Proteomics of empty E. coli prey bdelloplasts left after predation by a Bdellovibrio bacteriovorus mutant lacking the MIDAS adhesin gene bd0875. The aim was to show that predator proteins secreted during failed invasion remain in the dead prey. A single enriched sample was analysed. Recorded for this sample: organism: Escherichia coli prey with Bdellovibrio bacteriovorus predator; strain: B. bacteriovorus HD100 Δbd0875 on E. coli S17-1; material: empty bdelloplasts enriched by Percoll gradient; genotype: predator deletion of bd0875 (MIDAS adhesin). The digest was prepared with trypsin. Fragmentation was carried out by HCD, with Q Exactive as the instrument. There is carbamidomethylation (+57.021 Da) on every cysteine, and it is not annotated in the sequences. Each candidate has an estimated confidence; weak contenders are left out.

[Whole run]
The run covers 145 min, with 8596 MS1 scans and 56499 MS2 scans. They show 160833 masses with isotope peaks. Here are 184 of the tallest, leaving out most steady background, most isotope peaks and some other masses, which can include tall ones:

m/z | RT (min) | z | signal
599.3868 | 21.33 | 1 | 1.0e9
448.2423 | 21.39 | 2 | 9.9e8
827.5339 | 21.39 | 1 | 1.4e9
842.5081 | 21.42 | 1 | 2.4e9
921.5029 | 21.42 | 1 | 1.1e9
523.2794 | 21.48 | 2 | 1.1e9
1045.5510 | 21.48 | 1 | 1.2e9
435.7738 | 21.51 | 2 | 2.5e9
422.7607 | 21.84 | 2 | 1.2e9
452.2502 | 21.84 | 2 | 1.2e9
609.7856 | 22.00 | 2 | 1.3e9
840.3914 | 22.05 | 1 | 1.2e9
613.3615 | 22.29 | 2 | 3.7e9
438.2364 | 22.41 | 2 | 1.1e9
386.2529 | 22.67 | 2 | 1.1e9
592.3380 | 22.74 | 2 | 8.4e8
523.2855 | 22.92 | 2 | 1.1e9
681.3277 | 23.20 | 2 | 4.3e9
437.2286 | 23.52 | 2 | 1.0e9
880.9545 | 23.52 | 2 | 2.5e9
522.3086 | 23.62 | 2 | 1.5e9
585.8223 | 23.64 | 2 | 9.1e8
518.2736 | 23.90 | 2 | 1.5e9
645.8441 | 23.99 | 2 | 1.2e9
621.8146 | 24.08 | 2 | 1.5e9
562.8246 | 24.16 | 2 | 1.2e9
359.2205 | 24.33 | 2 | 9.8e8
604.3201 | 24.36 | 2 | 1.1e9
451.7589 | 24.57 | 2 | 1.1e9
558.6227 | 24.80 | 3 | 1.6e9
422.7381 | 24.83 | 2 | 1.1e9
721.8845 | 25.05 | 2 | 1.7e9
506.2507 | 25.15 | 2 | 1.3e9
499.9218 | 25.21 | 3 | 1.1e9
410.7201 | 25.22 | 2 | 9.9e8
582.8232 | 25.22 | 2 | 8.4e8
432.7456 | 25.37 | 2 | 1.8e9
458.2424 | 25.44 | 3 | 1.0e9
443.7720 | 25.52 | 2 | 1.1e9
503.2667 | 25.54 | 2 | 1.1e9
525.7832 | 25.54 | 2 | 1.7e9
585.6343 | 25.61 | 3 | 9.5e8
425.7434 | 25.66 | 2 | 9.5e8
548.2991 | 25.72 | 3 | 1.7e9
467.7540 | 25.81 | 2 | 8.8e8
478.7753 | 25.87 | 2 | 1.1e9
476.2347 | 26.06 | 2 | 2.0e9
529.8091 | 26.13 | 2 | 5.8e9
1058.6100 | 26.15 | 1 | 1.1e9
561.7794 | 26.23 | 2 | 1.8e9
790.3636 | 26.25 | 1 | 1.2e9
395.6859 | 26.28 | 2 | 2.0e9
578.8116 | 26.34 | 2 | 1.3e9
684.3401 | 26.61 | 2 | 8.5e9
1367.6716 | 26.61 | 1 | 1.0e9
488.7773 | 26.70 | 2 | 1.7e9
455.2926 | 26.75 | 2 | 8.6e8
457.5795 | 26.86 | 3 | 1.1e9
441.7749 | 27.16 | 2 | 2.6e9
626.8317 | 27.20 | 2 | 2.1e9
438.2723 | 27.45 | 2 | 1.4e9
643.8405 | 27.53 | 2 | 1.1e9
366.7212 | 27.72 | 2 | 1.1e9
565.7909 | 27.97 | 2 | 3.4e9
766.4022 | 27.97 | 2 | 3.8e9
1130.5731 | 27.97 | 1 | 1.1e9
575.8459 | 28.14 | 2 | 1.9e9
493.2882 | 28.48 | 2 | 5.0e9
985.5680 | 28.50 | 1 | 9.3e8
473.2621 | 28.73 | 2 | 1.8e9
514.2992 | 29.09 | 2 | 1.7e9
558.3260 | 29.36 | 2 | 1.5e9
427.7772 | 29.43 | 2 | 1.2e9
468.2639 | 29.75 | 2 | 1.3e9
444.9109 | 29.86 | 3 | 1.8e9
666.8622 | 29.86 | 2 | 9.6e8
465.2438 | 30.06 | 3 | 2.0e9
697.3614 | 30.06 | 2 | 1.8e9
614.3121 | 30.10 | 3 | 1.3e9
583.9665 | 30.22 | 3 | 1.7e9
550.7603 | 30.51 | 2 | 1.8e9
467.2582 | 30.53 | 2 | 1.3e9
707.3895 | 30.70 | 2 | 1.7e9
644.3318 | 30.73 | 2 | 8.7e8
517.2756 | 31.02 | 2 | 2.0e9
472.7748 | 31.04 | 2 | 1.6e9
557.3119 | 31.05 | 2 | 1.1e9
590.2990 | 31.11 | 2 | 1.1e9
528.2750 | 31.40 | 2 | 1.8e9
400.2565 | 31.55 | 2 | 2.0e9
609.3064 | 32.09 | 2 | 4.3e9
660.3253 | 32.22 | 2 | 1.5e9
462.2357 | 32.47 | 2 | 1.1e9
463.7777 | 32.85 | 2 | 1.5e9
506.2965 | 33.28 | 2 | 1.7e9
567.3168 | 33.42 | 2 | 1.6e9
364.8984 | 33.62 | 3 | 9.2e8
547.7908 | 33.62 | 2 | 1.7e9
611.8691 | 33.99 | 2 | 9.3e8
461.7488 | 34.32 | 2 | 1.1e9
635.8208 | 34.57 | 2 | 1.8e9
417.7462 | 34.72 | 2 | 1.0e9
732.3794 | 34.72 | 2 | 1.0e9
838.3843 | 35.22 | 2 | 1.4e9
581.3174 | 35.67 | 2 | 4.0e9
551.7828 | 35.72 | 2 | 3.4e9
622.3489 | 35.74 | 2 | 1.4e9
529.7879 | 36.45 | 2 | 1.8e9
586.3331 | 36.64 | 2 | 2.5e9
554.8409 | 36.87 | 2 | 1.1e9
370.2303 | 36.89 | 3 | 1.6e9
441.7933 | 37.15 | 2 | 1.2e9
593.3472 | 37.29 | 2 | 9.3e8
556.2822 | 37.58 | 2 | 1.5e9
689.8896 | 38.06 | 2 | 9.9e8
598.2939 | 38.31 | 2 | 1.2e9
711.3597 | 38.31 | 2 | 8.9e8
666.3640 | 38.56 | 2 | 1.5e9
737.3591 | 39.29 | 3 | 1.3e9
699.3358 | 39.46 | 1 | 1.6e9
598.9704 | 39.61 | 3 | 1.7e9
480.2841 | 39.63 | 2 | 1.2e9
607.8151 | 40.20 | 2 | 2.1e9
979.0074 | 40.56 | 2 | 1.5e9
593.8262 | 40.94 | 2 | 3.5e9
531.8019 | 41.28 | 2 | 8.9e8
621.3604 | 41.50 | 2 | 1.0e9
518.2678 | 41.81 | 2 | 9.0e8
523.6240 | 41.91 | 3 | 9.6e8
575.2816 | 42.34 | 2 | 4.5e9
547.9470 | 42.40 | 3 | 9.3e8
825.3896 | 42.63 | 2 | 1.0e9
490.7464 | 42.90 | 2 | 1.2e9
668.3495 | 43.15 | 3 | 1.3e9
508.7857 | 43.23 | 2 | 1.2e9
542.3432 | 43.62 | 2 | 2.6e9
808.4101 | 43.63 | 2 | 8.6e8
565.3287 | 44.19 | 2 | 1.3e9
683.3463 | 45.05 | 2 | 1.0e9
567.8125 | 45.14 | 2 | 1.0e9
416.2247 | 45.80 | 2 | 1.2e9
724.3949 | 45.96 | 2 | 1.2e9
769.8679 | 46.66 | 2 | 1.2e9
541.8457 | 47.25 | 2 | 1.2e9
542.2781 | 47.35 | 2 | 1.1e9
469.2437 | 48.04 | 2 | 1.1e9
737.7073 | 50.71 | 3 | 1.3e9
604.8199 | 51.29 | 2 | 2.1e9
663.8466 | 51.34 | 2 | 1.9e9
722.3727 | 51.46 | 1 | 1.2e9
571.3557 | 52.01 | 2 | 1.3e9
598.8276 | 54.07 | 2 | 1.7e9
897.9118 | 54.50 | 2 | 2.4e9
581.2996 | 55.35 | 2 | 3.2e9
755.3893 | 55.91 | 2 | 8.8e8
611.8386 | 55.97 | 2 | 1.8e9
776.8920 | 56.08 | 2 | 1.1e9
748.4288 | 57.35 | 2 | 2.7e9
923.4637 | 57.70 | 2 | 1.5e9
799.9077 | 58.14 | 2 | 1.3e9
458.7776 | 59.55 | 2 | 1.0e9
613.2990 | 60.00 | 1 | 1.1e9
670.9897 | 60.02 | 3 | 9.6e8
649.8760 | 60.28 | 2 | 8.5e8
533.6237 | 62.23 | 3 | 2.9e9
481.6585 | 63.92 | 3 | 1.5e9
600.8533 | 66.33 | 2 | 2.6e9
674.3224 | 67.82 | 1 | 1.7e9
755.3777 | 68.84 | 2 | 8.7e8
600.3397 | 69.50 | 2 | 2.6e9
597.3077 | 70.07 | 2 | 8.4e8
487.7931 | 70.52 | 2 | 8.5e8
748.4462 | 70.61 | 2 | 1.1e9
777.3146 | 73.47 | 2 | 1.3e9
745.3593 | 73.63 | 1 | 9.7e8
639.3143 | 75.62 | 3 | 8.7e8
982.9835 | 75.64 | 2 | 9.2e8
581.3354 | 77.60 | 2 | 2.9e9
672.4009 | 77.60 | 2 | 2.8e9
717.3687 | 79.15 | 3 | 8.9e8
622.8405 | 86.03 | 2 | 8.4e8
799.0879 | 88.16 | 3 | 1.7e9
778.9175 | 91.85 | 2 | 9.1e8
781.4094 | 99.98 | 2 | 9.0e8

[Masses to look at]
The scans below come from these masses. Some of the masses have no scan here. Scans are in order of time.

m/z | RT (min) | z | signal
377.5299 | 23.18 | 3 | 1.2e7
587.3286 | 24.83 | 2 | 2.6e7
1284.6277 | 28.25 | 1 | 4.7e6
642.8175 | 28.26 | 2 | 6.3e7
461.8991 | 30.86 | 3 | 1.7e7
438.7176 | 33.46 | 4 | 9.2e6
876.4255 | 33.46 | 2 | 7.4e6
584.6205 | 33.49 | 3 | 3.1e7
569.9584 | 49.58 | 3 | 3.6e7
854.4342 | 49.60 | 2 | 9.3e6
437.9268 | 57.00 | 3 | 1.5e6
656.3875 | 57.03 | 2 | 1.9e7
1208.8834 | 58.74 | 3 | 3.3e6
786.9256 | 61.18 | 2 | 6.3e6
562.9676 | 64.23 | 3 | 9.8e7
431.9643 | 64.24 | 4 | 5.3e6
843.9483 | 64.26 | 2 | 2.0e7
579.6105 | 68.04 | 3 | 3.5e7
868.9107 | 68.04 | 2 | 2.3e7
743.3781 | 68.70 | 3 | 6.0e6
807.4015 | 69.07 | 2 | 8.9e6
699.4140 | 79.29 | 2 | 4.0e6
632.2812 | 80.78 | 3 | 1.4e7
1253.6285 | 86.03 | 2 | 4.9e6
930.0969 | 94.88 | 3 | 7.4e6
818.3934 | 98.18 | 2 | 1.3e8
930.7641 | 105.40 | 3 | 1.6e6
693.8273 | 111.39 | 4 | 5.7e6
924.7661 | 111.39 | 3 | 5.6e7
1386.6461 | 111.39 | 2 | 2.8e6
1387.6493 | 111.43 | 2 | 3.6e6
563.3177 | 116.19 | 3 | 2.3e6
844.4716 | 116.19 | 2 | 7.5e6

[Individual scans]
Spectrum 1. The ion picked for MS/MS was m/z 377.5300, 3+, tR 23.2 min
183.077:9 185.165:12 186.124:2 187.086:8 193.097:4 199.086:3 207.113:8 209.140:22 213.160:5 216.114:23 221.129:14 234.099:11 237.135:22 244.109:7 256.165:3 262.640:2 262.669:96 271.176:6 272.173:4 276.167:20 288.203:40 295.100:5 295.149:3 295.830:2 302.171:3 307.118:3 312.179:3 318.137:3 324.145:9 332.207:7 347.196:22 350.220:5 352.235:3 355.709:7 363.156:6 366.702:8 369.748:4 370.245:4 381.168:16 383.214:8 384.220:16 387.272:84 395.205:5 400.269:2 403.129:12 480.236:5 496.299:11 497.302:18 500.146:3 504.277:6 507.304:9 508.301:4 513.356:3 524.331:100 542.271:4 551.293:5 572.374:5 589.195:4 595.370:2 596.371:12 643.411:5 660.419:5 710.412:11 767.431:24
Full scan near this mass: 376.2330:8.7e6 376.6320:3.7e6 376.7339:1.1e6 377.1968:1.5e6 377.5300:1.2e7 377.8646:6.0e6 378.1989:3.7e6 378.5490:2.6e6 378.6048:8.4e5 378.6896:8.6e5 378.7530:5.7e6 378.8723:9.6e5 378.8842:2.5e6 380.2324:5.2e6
Candidate: EAYGWHVIR [firm]
Interpreted peaks: y4 (524.331), y4 2+ (262.669), y3 (387.272), y2 (288.203), y6 (767.431), internal GW-CO (216.114), internal HV (237.135), y5-NH3 2+ (347.196), internal HV-CO (209.140), internal GWH (381.168), y6 2+ (384.220), internal VI-CO (185.165), y5 (710.412), internal WH (324.145), y4-NH3 (507.304), b2-H2O (183.077), y5 2+ (355.709), internal GW (244.109), y2-NH3 (271.176), internal VI (213.160), internal GWHV (480.236), internal HVI (350.220), y3-NH3 (370.245)

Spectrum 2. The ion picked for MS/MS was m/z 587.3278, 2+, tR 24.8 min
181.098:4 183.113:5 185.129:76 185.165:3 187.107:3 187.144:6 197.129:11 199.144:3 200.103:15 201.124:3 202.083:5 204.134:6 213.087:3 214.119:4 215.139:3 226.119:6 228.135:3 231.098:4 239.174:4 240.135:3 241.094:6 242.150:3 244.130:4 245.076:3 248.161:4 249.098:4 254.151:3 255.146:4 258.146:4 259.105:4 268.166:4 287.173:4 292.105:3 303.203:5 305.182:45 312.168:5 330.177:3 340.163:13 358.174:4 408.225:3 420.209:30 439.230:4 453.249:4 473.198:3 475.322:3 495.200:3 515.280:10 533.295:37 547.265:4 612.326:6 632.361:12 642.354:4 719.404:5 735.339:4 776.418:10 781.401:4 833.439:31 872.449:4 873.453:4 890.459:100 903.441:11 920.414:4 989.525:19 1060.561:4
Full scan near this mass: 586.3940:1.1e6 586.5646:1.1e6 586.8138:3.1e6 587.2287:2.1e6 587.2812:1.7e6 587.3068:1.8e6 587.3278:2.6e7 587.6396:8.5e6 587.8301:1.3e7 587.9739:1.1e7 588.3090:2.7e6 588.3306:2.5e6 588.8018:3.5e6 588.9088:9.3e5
Candidate: LAVGGGSVLDGTK [firm]
Interpreted peaks: y10 (890.459), b2 (185.129), y3 (305.182), y5 (533.295), y9 (833.439), y4 (420.209), y11 (989.525), y6 (632.361), y5-H2O (515.280), y8 (776.418), internal GSV-H2O (226.119), internal GGS (202.083), y12 (1060.561), internal GSV (244.130), internal VGG (214.119), y3-H2O (287.173), y10-H2O isotope (873.453), y2 (248.161), y10-H2O (872.449), internal GGGS (259.105), internal SV (187.107), internal AVG (228.135)

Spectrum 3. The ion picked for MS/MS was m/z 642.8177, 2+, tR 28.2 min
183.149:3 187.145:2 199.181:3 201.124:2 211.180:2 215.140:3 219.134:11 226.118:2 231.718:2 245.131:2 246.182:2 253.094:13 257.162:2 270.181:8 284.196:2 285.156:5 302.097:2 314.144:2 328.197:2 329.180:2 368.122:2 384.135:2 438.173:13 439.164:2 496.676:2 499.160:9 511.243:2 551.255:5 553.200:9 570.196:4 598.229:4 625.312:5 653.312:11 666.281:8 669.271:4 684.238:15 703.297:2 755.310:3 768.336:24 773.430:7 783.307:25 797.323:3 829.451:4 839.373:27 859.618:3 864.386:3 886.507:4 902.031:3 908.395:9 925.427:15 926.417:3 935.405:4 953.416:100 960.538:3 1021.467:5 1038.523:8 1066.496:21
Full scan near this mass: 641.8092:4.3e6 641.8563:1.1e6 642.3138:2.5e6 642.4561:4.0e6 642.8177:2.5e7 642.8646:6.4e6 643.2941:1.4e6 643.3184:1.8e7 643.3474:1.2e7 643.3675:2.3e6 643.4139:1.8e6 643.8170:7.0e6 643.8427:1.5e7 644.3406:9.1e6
Candidate: AVVMDHDANIIS [firm]
Interpreted peaks: b9 (953.416), b8 (839.373), b7 (768.336), b10 (1066.496), a9 (925.427), internal DH (253.094), internal HDAN (438.173), b6 (653.312), y2 (219.134), internal MDHD (499.160), b3 (270.181), a6 (625.312), b9-H2O (935.405), internal MDH (384.135), internal DHD (368.122), y2-H2O (201.124)

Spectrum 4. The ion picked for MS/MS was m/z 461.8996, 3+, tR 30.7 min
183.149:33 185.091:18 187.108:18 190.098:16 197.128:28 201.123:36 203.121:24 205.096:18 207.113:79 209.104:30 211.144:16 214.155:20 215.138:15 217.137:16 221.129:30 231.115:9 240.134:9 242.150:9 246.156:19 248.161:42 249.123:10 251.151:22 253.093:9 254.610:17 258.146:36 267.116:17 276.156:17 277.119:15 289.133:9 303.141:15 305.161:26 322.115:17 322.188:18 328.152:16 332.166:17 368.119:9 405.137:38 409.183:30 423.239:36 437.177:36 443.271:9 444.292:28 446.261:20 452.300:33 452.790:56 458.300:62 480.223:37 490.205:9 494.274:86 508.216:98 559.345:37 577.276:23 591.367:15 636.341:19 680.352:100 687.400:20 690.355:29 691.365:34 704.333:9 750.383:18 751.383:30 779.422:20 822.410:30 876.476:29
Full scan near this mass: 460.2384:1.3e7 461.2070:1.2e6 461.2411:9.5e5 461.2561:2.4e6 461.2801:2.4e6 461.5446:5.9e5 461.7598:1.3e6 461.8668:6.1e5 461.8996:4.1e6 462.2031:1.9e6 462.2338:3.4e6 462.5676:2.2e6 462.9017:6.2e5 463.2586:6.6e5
Candidate: PSDHAPVWATFR [firm]
Interpreted peaks: y5 (680.352), b5 (508.216), y4 (494.274), a5 (480.223), y3 (423.239), b4 (437.177), a4 (409.183), y7 (876.476), y2-NH3 (305.161), y6 (779.422), y2 (322.188), b2 (185.091), b5 2+ (254.610), y5-NH3 2+ (332.166), b6 2+ (303.141), b7 (704.333), b5-H2O (490.205)

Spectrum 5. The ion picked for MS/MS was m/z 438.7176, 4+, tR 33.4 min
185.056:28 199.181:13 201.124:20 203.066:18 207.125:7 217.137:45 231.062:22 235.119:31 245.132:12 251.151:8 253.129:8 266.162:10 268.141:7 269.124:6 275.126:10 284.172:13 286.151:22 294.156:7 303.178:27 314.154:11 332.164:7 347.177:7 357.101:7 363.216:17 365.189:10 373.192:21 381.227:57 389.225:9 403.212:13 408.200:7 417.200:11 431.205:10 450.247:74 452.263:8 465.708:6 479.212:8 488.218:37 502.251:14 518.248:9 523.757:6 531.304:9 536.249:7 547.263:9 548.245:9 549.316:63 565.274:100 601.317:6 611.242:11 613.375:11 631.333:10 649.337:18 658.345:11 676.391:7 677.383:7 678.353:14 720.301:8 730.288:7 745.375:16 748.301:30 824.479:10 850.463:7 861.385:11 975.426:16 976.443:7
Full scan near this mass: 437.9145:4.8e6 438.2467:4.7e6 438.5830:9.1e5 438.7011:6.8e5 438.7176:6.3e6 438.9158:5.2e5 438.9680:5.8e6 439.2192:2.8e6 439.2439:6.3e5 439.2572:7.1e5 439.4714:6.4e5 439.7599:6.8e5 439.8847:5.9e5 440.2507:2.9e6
Candidate: DDSGVHHLNVLDFQR [firm]
Interpreted peaks: y4 (565.274), y3 (450.247), b9 2+ (488.218), b7 (748.301), y2 (303.178), y2-NH3 (286.151), b2 (231.062), a2 (203.066), b9 (975.426), y5 (678.353), internal HHLN (502.251), b8 (861.385), b6 (611.242), internal HH (275.126), y4-NH3 (548.245), y4-H2O (547.263), internal HL (251.151), b9-H2O 2+ (479.212), b7-H2O (730.288), internal GVH (294.156), b4-H2O (357.101)

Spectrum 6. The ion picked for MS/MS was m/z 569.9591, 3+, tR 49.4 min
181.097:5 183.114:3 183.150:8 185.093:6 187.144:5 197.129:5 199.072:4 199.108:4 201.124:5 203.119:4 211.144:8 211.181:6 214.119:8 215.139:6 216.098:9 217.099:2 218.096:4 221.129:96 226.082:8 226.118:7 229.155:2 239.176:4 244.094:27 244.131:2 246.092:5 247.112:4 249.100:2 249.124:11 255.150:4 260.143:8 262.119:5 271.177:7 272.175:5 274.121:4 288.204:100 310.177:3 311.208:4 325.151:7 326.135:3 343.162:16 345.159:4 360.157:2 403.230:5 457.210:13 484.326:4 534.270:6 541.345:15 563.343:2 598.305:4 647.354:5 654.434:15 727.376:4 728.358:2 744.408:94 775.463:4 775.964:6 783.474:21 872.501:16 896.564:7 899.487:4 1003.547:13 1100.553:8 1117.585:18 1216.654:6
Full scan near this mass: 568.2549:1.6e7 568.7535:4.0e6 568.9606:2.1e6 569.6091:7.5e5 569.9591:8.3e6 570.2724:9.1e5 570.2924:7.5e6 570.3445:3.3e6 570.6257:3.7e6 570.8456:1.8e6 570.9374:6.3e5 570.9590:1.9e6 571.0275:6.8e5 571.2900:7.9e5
Candidate: TFNEVNMKPIMDLR [firm]
Interpreted peaks: y2 (288.204), a2 (221.129), y6 (744.408), internal NE (244.094), y9 (1117.585), internal NEV (343.162), y7 (872.501), y8 (1003.547), internal PIMD (457.210), b2 (249.124), internal NE-CO (216.098), internal PI (211.144), internal NE-H2O (226.082), y9-NH3 (1100.553), internal PI-CO (183.150), internal MK (260.143), internal VN (214.119), internal NEV-H2O (325.151), y2-NH3 (271.177), y10 (1216.654), y4 (534.270), internal FN (262.119), y5 (647.354), internal NM (246.092), y3 (403.230), internal NM-CO (218.096), y6-NH3 (727.376), b3-H2O (345.159), internal IMD (360.157)

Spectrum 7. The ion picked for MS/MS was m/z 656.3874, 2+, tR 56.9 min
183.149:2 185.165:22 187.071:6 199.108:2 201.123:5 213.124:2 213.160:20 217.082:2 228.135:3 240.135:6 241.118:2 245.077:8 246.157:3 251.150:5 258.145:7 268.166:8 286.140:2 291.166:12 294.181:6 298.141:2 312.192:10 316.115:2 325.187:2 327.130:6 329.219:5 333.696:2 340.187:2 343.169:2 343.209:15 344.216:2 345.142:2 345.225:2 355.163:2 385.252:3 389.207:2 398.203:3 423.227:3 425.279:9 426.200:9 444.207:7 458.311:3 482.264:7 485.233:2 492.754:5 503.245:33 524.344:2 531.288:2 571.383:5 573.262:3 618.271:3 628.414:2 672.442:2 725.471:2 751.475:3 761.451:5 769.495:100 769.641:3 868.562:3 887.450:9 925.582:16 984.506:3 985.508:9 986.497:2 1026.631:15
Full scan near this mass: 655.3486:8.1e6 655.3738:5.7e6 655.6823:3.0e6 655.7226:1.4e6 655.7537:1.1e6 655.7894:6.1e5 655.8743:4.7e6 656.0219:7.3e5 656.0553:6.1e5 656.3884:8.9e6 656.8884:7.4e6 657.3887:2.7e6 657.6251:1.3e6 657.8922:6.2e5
Candidate: ADVTGVPTLLVAR [firm]
Interpreted peaks: y7 (769.495), internal LV-CO (185.165), internal LV (213.160), y9 (925.582), y10 (1026.631), internal PTL (312.192), internal PTLL (425.279), b5-H2O (426.200), b5 (444.207), a3 (258.145), internal PTL-H2O (294.181), b2 (187.071), internal VT (201.123), y7-H2O (751.475), y4 (458.311), y8 (868.562), y7 2+ (385.252), y2 (246.157), internal PT (199.108), internal PTLLV (524.344), b3 (286.140), y6 (672.442), y3 (345.225)

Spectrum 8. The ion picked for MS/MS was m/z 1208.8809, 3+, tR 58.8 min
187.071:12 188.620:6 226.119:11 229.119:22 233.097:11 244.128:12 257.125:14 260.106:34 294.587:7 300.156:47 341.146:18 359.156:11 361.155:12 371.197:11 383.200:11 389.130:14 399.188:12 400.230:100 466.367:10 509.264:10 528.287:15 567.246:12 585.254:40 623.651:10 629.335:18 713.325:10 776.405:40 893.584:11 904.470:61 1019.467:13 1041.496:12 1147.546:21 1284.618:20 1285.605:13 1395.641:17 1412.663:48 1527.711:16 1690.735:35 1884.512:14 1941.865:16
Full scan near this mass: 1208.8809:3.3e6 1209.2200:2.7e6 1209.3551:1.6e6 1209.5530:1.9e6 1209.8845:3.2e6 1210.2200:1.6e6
Candidate: LDAATMQQPVSDADIQSYYDQHQDQFTQPQR [tentative] / LDAATMQQPVSDADLQSYYDQHQDQFTQPQR [tentative]
Interpreted peaks for the leading candidate: y3 (400.230), y7 (904.470), y11 (1412.663), b3 (300.156), y6 (776.405), internal PVSDAD (585.254), y13 (1690.735), internal MQ (260.106), b2 (229.119), y9 (1147.546), y10 (1284.618), y5 (629.335), y11-NH3 (1395.641), y12 (1527.711), y4 (528.287), internal QQ (257.125), internal SDAD (389.130), internal DA (187.071), internal AAT (244.128), internal PVSD (399.188), internal TMQ (361.155), internal DAAT (359.156), internal QP (226.119), b4 (371.197), y3-NH3 (383.200), internal TM (233.097), b7-H2O (713.325)

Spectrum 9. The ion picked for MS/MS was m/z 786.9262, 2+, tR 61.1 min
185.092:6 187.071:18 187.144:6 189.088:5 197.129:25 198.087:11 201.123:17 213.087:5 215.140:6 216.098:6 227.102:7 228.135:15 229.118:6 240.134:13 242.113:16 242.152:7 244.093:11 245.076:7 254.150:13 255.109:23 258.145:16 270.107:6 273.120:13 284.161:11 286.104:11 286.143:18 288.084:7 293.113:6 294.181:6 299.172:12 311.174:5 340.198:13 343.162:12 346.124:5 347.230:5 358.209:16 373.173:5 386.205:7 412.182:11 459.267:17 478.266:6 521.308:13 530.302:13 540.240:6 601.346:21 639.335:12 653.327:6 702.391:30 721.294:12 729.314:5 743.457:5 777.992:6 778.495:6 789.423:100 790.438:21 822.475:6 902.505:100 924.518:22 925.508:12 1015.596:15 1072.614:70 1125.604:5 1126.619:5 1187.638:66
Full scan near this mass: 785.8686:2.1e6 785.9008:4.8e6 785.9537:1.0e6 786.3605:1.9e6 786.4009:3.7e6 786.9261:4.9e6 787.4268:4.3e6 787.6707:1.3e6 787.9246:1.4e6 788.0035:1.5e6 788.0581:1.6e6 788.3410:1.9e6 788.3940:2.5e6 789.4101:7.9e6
Candidate: GASGIDGLLSTAAGVQR [good]
Interpreted peaks: y9 (902.505), y8 (789.423), y11 (1072.614), y12 (1187.638), y7 (702.391), b4-H2O (255.109), y6 (601.346), internal LS (201.123), y4 (459.267), internal SGI (258.145), a5 (358.209), y10 (1015.596), internal VQ (228.135), y5 (530.302), internal SGI-H2O (240.134), b4 (273.120), internal AAGV (299.172), internal GIDG (343.162), b3-H2O (198.087), b5 (386.205), b7-H2O (540.240), internal ID (229.118), b3 (216.098), b8-H2O (653.327), internal SGID (373.173), internal ST (189.088)

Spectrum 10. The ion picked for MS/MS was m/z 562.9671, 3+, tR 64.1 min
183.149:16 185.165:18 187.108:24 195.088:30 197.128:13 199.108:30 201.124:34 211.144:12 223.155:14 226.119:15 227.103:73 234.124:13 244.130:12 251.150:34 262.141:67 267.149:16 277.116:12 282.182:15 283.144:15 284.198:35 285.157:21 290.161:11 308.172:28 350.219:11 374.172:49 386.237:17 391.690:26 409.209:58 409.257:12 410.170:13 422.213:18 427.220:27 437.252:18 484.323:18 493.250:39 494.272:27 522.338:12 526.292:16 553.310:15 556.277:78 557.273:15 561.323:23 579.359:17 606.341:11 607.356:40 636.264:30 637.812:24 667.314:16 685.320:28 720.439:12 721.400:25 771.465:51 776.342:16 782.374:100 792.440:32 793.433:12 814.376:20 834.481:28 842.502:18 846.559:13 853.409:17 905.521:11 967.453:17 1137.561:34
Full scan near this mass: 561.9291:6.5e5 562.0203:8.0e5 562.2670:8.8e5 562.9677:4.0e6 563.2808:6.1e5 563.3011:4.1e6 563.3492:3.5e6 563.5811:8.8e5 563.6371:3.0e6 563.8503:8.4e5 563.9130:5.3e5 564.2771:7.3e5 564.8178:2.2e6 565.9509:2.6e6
Candidate: LSVLHGINAPEFFDK [firm]
Interpreted peaks: y6 (782.374), y4 (556.277), y2 (262.141), y3 (409.209), internal PEF (374.172), b6 (607.356), b2 (201.124), y10 (1137.561), internal PEFFD (636.264), b8 (834.481), internal LHG (308.172), y5 (685.320), y6 2+ (391.690), y11 2+ (637.812), internal GIN (285.157), internal HGIN (422.213), internal SVLH (437.252), y8 (967.453), a6 (579.359), y7 (853.409), y5-H2O (667.314), b3-H2O (282.182), internal FFD (410.170), y2-H2O (244.130), b7 (720.439), internal VLH (350.219), b9 (905.521)
Looks chimeric with: GLLAPITDVVK, charge 2, m/z 563.35; its peaks: b3 (284.198), y5 (561.323), y7 (771.465), y8 (842.502)

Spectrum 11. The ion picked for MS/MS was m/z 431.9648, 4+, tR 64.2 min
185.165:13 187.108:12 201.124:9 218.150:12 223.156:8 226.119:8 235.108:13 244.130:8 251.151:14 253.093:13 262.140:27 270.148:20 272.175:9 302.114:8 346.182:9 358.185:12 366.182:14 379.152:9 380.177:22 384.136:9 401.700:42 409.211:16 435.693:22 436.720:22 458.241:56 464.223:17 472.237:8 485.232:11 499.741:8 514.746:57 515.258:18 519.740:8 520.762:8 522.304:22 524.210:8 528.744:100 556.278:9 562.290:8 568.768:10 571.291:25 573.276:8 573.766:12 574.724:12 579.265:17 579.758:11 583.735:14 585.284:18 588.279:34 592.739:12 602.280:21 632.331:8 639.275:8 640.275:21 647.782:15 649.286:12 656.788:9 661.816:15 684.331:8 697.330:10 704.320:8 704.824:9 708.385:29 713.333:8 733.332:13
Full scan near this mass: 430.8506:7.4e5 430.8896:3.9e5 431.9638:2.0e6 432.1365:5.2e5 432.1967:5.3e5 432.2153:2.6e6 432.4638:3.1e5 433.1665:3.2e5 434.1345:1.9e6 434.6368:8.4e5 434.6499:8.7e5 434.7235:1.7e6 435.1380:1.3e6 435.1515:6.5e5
Candidate: none found

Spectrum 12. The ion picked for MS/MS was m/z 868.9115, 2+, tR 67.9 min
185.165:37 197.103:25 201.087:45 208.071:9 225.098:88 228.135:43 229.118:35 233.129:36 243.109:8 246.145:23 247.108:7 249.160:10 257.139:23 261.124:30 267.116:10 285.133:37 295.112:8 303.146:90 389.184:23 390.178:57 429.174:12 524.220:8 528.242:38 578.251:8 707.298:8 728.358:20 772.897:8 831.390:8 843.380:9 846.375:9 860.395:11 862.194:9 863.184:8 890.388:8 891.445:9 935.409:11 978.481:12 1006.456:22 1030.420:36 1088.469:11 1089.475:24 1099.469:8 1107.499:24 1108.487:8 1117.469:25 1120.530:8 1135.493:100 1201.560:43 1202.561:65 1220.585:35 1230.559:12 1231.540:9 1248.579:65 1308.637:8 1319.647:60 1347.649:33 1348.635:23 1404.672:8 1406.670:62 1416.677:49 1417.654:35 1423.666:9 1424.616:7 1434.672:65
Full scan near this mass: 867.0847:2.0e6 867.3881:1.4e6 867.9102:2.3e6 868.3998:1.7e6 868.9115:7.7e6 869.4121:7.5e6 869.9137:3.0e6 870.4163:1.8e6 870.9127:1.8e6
Candidate: AELDEYREELVSHF [firm]
Interpreted peaks: b9 (1135.493), y2 (303.146), b12 (1434.672), b10 (1248.579), a11 (1319.647), y3 (390.178), b12-H2O (1416.677), b2 (201.087), y2-H2O (285.133), a10 (1220.585), b12-NH3 (1417.654), b11 (1347.649), b9-H2O (1117.469), a9 (1107.499), b8 (1006.456), b10-H2O (1230.559), precursor-NH3 2+ (860.395), y11 (1423.666), b10-NH3 (1231.540), y10 (1308.637)

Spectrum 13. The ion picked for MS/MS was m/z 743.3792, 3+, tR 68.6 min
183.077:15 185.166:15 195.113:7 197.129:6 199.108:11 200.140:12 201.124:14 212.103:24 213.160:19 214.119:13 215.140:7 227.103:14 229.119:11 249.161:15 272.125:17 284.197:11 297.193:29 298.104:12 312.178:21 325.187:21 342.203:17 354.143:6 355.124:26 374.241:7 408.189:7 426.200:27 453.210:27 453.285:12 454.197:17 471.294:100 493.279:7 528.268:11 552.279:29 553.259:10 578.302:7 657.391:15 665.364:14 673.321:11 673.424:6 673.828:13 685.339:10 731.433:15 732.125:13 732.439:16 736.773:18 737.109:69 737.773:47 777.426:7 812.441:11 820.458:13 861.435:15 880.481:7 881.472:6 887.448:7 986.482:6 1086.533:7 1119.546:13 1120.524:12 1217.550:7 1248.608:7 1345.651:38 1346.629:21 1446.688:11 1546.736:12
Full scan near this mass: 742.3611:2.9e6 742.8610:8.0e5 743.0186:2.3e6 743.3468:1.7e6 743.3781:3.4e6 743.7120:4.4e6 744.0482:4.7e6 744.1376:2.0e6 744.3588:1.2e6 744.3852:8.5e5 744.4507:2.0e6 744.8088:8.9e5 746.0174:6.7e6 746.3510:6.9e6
Candidate: QADGVVIVTPEYNYSVPGGLK and a sodium ion in place of a proton (+21.982 Da), position not fixed by the fragments [tentative]
Interpreted peaks: y5 (471.294), y12 (1345.651), b6-H2O (552.279), b5-H2O (453.210), b4-NH3 (355.124), internal PGG (212.103), internal PGGL (325.187), internal DGV (272.125), b5-NH3 (454.197), b2-NH3 (183.077), y7 (657.391), b7-H2O (665.364), y12 2+ isotope (673.828), y8 (820.458), b3-NH3 (298.104), y13 (1446.688), y12 2+ (673.321), b6-NH3 (553.259), y4 (374.241), y11 (1248.608), b4-H2O (354.143)

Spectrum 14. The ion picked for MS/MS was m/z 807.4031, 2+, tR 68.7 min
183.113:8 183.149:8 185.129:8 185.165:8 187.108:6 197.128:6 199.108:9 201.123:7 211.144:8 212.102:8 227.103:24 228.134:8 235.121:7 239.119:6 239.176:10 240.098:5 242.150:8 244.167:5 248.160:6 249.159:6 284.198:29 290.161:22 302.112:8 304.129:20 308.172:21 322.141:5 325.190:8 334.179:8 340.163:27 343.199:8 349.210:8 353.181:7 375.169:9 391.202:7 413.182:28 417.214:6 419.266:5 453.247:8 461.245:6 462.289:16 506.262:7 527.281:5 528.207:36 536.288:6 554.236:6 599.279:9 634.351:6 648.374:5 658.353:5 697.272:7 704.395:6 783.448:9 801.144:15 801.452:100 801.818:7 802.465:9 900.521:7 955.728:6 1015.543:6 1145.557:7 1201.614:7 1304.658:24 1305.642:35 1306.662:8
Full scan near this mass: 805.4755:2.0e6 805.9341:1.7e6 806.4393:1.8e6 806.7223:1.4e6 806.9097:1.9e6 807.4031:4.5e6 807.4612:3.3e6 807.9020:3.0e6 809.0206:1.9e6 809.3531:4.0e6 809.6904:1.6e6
Candidate: WPEWDVPGGQLTTK [firm]
Interpreted peaks: y8 (801.452), internal PEWD (528.207), b3 (413.182), internal PGGQ (340.163), y4 (462.289), y8-H2O (783.448), internal QLT-H2O (325.190), internal QLT (343.199), internal PGGQL (453.247), y3 (349.210), internal PGG (212.102), y11 (1201.614), y9 (900.521), y10 (1015.543), y7 (704.395), y2 (248.160)

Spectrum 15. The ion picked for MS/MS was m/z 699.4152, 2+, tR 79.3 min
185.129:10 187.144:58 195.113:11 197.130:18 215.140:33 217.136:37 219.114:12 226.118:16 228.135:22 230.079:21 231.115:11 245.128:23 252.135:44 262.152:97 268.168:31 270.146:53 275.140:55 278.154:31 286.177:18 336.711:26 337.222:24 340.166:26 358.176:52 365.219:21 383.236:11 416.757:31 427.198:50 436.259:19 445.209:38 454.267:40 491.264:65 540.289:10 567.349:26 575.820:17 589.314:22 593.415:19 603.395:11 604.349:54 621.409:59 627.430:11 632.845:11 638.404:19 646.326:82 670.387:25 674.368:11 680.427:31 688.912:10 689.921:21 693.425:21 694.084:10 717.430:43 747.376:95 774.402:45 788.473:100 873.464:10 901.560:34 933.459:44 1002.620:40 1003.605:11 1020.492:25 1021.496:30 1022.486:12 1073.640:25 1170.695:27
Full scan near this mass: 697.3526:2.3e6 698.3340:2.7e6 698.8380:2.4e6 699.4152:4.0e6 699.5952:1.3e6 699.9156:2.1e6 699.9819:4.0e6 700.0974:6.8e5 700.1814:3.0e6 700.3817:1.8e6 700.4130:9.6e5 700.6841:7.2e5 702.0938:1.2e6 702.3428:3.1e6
Candidate: GAVPATIAIIGGVMK [firm]
Interpreted peaks: y8 (788.473), y5 (491.264), y6 (604.349), internal PAT (270.146), internal PAT-H2O (252.135), y7 (717.430), internal PATIA (454.267), y9 (901.560), internal AVP (268.168), y2 (278.154), y12 (1170.695), internal PATIAI (567.349), y11 (1073.640), b3 (228.135), internal ATI (286.177), b12-H2O (1003.605)

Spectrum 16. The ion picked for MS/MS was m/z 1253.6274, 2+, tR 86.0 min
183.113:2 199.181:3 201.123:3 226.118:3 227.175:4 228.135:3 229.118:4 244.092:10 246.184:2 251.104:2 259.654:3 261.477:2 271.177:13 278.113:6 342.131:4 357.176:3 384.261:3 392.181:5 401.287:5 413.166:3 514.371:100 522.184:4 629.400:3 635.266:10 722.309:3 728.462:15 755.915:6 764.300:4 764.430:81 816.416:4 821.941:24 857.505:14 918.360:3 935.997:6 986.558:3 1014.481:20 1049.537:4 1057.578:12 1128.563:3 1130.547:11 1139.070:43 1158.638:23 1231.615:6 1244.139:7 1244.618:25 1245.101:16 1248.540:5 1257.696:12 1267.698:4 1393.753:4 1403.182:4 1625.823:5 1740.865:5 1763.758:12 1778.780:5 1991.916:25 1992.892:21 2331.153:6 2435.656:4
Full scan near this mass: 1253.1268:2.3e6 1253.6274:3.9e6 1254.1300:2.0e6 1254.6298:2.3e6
Candidate: IDYNEIDDNRVTAEEVDILLR selected as M+1 [firm]
Interpreted peaks: y4 (514.371), y13 2+ (764.430), y19 2+ (1139.070), precursor-NH3 2+ (1244.618), b17 (1991.916), y14 2+ (821.941), y10 (1158.638), y6 (728.462), y7 (857.505), y2-NH3 (271.177), y11 (1257.696), y9 (1057.578), y19-NH3 2+ (1130.547), b5 (635.266), internal NE (244.092), precursor-H2O 2+ (1244.139), y16 2+ (935.997), b20 (2331.153), internal YN (278.113), y13-NH3 2+ (755.915), y3 (401.287), y14-NH3 (1625.823), b3 (392.181), y15-NH3 (1740.865), b10 (1248.540), internal IL (227.175), internal DYNE (522.184), b2 (229.118), y3-NH3 (384.261), y5 (629.400), internal IL-CO (199.181), y8 (986.558), a2 (201.123), internal NEI (357.176)

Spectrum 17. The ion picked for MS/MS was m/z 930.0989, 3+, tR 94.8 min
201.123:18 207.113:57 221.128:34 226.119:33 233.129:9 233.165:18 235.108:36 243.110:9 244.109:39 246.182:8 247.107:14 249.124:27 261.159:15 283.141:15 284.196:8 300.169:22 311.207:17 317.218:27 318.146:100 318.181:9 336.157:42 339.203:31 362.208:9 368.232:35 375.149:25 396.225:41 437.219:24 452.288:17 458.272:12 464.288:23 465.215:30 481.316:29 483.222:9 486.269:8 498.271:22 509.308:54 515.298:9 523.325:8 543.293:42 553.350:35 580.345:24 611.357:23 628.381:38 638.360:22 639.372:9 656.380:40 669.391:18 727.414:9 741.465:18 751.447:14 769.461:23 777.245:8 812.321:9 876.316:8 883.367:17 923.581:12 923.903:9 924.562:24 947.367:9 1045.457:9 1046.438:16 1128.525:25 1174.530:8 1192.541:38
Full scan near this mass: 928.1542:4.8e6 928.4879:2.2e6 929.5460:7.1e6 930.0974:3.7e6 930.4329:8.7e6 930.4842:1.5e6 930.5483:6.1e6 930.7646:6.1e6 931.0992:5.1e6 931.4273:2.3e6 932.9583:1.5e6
Candidate: AYTFIWGMVGENQVFDDM(ox)DHVAVK [good]
Interpreted peaks: b3-H2O (318.146), a2 (207.113), b3 (336.157), y10 (1192.541), b2 (235.108), y5 (553.350), b4-H2O (465.215), y3 (317.218), internal WGM (375.149), b4 (483.222), internal TFI (362.208), y9 (1045.457), y2 (246.182), y10-H2O (1174.530)

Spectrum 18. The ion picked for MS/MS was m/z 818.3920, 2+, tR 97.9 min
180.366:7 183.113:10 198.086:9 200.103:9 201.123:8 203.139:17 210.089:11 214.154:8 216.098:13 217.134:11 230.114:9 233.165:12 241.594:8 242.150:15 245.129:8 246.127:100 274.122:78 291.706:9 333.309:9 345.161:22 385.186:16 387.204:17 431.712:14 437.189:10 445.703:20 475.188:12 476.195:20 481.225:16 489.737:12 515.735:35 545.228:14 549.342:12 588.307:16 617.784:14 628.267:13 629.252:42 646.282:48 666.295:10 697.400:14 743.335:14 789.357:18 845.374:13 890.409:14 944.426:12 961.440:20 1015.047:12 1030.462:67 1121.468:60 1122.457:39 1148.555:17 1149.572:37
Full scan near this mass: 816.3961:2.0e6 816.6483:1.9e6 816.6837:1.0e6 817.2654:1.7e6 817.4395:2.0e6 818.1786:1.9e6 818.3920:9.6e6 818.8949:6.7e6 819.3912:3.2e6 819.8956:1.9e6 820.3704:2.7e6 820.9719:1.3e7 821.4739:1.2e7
Candidate: TAGSSGANPFACIAAGIA [good]
Interpreted peaks: b12 (1121.468), b8 (646.282), b8-NH3 (629.252), internal ACI (345.161), b11 (961.440), internal PFAC (476.195), y2 (203.139), y3-H2O (242.150), b10 (890.409), b9 (743.335), internal AGS (216.098), b8-H2O (628.267), internal AGS-H2O (198.086), internal AAG (200.103), b3 (230.114)

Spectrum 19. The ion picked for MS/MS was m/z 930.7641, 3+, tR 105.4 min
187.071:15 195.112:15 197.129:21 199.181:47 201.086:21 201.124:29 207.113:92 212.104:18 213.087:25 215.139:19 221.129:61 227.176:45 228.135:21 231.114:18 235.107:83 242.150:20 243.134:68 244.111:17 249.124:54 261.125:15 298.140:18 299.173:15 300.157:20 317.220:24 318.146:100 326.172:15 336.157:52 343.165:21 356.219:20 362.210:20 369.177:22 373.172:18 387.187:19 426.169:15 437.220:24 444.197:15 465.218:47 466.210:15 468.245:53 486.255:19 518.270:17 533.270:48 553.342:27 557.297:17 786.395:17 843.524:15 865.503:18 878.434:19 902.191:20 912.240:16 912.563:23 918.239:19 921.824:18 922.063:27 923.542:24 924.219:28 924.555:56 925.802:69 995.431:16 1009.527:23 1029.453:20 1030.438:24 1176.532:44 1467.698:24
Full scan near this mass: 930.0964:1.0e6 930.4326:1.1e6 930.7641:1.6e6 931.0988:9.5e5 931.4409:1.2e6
Candidate: AYTFIWGM(ox)VGENQVFDDMDHVAVK selected as M+2 [fair] / AYTFIWGM(ox)VGEN(deam)QVFDDMDHVAVK selected as M+1 [speculative]
Interpreted peaks for the leading candidate: b3-H2O (318.146), a2 (207.113), b2 (235.107), b3 (336.157), b4-H2O (465.218), y10 (1176.532), y5 (553.342), y3 (317.220), internal TFI (362.210), y9 (1029.453), y18-NH3 2+ (995.431), y6-NH3 2+ (326.172)

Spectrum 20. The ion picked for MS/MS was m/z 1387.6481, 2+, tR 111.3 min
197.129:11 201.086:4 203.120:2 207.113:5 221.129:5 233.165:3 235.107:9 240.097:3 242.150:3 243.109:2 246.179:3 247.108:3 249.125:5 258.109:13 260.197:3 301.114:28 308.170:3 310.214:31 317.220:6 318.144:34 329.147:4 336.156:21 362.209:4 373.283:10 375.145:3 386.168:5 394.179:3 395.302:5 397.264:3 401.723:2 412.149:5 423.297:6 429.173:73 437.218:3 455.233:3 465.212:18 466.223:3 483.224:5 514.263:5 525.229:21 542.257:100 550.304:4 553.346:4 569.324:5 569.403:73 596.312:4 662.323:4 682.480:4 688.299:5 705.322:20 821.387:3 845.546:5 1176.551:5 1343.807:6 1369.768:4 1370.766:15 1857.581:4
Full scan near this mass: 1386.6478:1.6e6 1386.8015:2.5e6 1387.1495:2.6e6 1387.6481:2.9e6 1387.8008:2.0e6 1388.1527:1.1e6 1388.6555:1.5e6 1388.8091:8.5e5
Candidate: AYTFIWGMVGENQVFDDMDHVAVK selected as M+2 [good]
Interpreted peaks: b3-H2O (318.144), b3 (336.156), b4-H2O (465.212), b2 (235.107), y3 (317.220), b4 (483.224), a2 (207.113), y10 (1176.551), b5 (596.312), y5 (553.346), y2 (246.179), b7-H2O (821.387)

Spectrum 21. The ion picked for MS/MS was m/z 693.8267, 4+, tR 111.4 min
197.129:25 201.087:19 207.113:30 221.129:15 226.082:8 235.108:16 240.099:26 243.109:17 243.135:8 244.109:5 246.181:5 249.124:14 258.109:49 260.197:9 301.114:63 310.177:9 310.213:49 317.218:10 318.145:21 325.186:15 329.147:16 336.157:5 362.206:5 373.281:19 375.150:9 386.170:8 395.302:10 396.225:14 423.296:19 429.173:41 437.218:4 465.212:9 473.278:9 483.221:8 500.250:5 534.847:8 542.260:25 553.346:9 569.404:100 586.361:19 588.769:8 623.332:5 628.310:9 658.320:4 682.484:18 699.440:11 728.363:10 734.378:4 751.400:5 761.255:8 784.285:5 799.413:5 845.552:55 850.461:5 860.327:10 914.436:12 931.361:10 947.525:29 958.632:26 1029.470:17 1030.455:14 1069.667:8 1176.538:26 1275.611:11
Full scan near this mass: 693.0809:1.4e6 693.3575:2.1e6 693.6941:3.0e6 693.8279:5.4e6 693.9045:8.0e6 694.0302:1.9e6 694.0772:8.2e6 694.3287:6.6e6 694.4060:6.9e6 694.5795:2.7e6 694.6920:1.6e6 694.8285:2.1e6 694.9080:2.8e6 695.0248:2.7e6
Relative to scan 17, the neutral mass is about 16.00 Da lighter. The peaks in common include that scan's b2, b3, b4, y2, y3 and y5. Shifted by that mass: scan 17's y9 to 1029.470, y10 to 1176.538.
Candidate: AYTFIWGMVGENQVFDDMDHVAVK [good]
Interpreted peaks: a2 (207.113), y10 (1176.538), b3-H2O (318.145), y9 (1029.470), b2 (235.108), y8 (914.436), y11 (1275.611), y3 (317.218), b4-H2O (465.212), y5 (553.346), y10 2+ (588.769), b4 (483.221), b3 (336.157), y7 (799.413), y2 (246.181)

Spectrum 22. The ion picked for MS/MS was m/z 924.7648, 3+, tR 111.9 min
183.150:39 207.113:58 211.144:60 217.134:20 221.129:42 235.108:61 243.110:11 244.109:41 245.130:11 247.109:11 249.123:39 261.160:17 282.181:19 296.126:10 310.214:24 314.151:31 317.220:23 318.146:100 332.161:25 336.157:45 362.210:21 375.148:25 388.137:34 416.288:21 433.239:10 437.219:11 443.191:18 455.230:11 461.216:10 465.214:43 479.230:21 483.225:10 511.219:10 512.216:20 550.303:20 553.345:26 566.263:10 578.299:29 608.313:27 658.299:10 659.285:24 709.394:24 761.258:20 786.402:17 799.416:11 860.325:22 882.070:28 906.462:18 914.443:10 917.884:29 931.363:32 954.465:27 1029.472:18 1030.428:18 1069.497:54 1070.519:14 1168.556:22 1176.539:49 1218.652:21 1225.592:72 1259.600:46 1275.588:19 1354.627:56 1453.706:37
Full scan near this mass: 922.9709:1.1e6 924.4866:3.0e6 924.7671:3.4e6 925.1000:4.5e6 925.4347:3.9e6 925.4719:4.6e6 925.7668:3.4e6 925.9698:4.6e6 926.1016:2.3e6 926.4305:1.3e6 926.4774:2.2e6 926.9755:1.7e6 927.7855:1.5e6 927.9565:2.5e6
The same neutral mass as scan 21, at another charge and at about the same time. The peaks in common include scan 21's b3, b4, y3, y5, y7, y8, y9 and y10.
Candidate: AYTFIWGMVGENQVFDDMDHVAVK [firm]
Interpreted peaks: b3-H2O (318.146), b2 (235.108), a2 (207.113), y10 (1176.539), b3 (336.157), b4-H2O (465.214), b5-H2O (578.299), y5 (553.345), internal WGM (375.148), y3 (317.220), y4 (416.288), internal TFI (362.210), y9 (1029.472), a4 (455.230), y7 (799.416), b4 (483.225), y8 (914.443)

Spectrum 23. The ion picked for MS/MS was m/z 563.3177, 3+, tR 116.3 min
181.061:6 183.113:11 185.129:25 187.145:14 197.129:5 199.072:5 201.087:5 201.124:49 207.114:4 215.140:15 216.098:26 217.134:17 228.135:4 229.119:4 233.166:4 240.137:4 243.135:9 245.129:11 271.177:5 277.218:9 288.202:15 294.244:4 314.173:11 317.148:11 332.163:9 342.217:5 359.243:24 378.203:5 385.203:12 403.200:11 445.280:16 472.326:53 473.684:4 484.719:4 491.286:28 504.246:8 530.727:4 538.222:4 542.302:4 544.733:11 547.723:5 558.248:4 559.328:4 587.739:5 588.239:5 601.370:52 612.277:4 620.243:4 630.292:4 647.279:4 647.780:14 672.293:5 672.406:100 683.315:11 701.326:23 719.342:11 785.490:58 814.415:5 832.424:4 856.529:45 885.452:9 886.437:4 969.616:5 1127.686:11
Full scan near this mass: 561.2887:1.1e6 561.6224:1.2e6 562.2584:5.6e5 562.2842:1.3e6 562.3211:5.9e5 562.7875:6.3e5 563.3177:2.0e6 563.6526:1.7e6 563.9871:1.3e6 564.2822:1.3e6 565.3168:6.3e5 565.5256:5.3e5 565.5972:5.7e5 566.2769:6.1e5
Candidate: SQTPFSALALAELAIR [firm]
Interpreted peaks: y6 (672.406), y7 (785.490), y4 (472.326), y5 (601.370), y8 (856.529), b2 (216.098), internal AL (185.129), y3 (359.243), b7-H2O (701.326), internal PF-CO (217.134), y2 (288.202), internal EL-CO (215.140), b3 (317.148), b7 (719.342), internal LAE (314.173), internal PF (245.129), internal PFSA (403.200), y11 (1127.686), internal PFS (332.163), b9-H2O (885.452), internal EL (243.135), y2-NH3 (271.177), b8-H2O (814.415), internal AE (201.087), y9 (969.616), y3-NH3 (342.217), b2-NH3 (199.072), b8 (832.424), b9-NH3 (886.437), b6-H2O (630.292)

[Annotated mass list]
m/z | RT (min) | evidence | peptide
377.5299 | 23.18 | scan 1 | EAYGWHVIR
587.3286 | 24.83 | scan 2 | LAVGGGSVLDGTK
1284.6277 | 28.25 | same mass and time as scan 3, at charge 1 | AVVMDHDANIIS
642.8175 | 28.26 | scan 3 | AVVMDHDANIIS
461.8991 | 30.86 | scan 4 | PSDHAPVWATFR
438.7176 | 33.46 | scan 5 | DDSGVHHLNVLDFQR
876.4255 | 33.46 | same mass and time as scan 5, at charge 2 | DDSGVHHLNVLDFQR
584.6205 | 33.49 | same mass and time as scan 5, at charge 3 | DDSGVHHLNVLDFQR
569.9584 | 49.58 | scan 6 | TFNEVNMKPIMDLR
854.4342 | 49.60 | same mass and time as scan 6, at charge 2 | TFNEVNMKPIMDLR
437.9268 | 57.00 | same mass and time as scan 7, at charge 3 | ADVTGVPTLLVAR
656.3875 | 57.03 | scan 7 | ADVTGVPTLLVAR
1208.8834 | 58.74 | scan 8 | LDAATMQQPVSDADIQSYYDQHQDQFTQPQR (I or L uncertain)
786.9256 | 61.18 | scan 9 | GASGIDGLLSTAAGVQR
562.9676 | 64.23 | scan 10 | LSVLHGINAPEFFDK
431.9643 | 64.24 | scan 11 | unknown
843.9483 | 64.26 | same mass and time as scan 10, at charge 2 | LSVLHGINAPEFFDK
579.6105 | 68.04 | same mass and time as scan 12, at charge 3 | AELDEYREELVSHF
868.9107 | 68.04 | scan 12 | AELDEYREELVSHF
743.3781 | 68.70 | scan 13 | QADGVVIVTPEYNYSVPGGLK with a sodium ion in place of a proton (+21.982 Da) (unlocalised) (only a guess)
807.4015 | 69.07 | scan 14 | WPEWDVPGGQLTTK
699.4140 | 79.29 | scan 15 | GAVPATIAIIGGVMK
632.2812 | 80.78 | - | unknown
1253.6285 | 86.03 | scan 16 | IDYNEIDDNRVTAEEVDILLR selected as M+1
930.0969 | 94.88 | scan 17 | AYTFIWGMVGENQVFDDM(ox)DHVAVK
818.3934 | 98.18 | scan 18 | TAGSSGANPFACIAAGIA
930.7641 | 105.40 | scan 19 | AYTFIWGM(ox)VGENQVFDDMDHVAVK selected as M+2 (uncertain)
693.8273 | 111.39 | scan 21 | AYTFIWGMVGENQVFDDMDHVAVK
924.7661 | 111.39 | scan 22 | AYTFIWGMVGENQVFDDMDHVAVK
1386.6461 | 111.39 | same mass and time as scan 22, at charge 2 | AYTFIWGMVGENQVFDDMDHVAVK
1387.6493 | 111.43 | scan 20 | AYTFIWGMVGENQVFDDMDHVAVK selected as M+2
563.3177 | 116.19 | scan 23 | SQTPFSALALAELAIR
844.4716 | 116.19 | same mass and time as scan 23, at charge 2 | SQTPFSALALAELAIR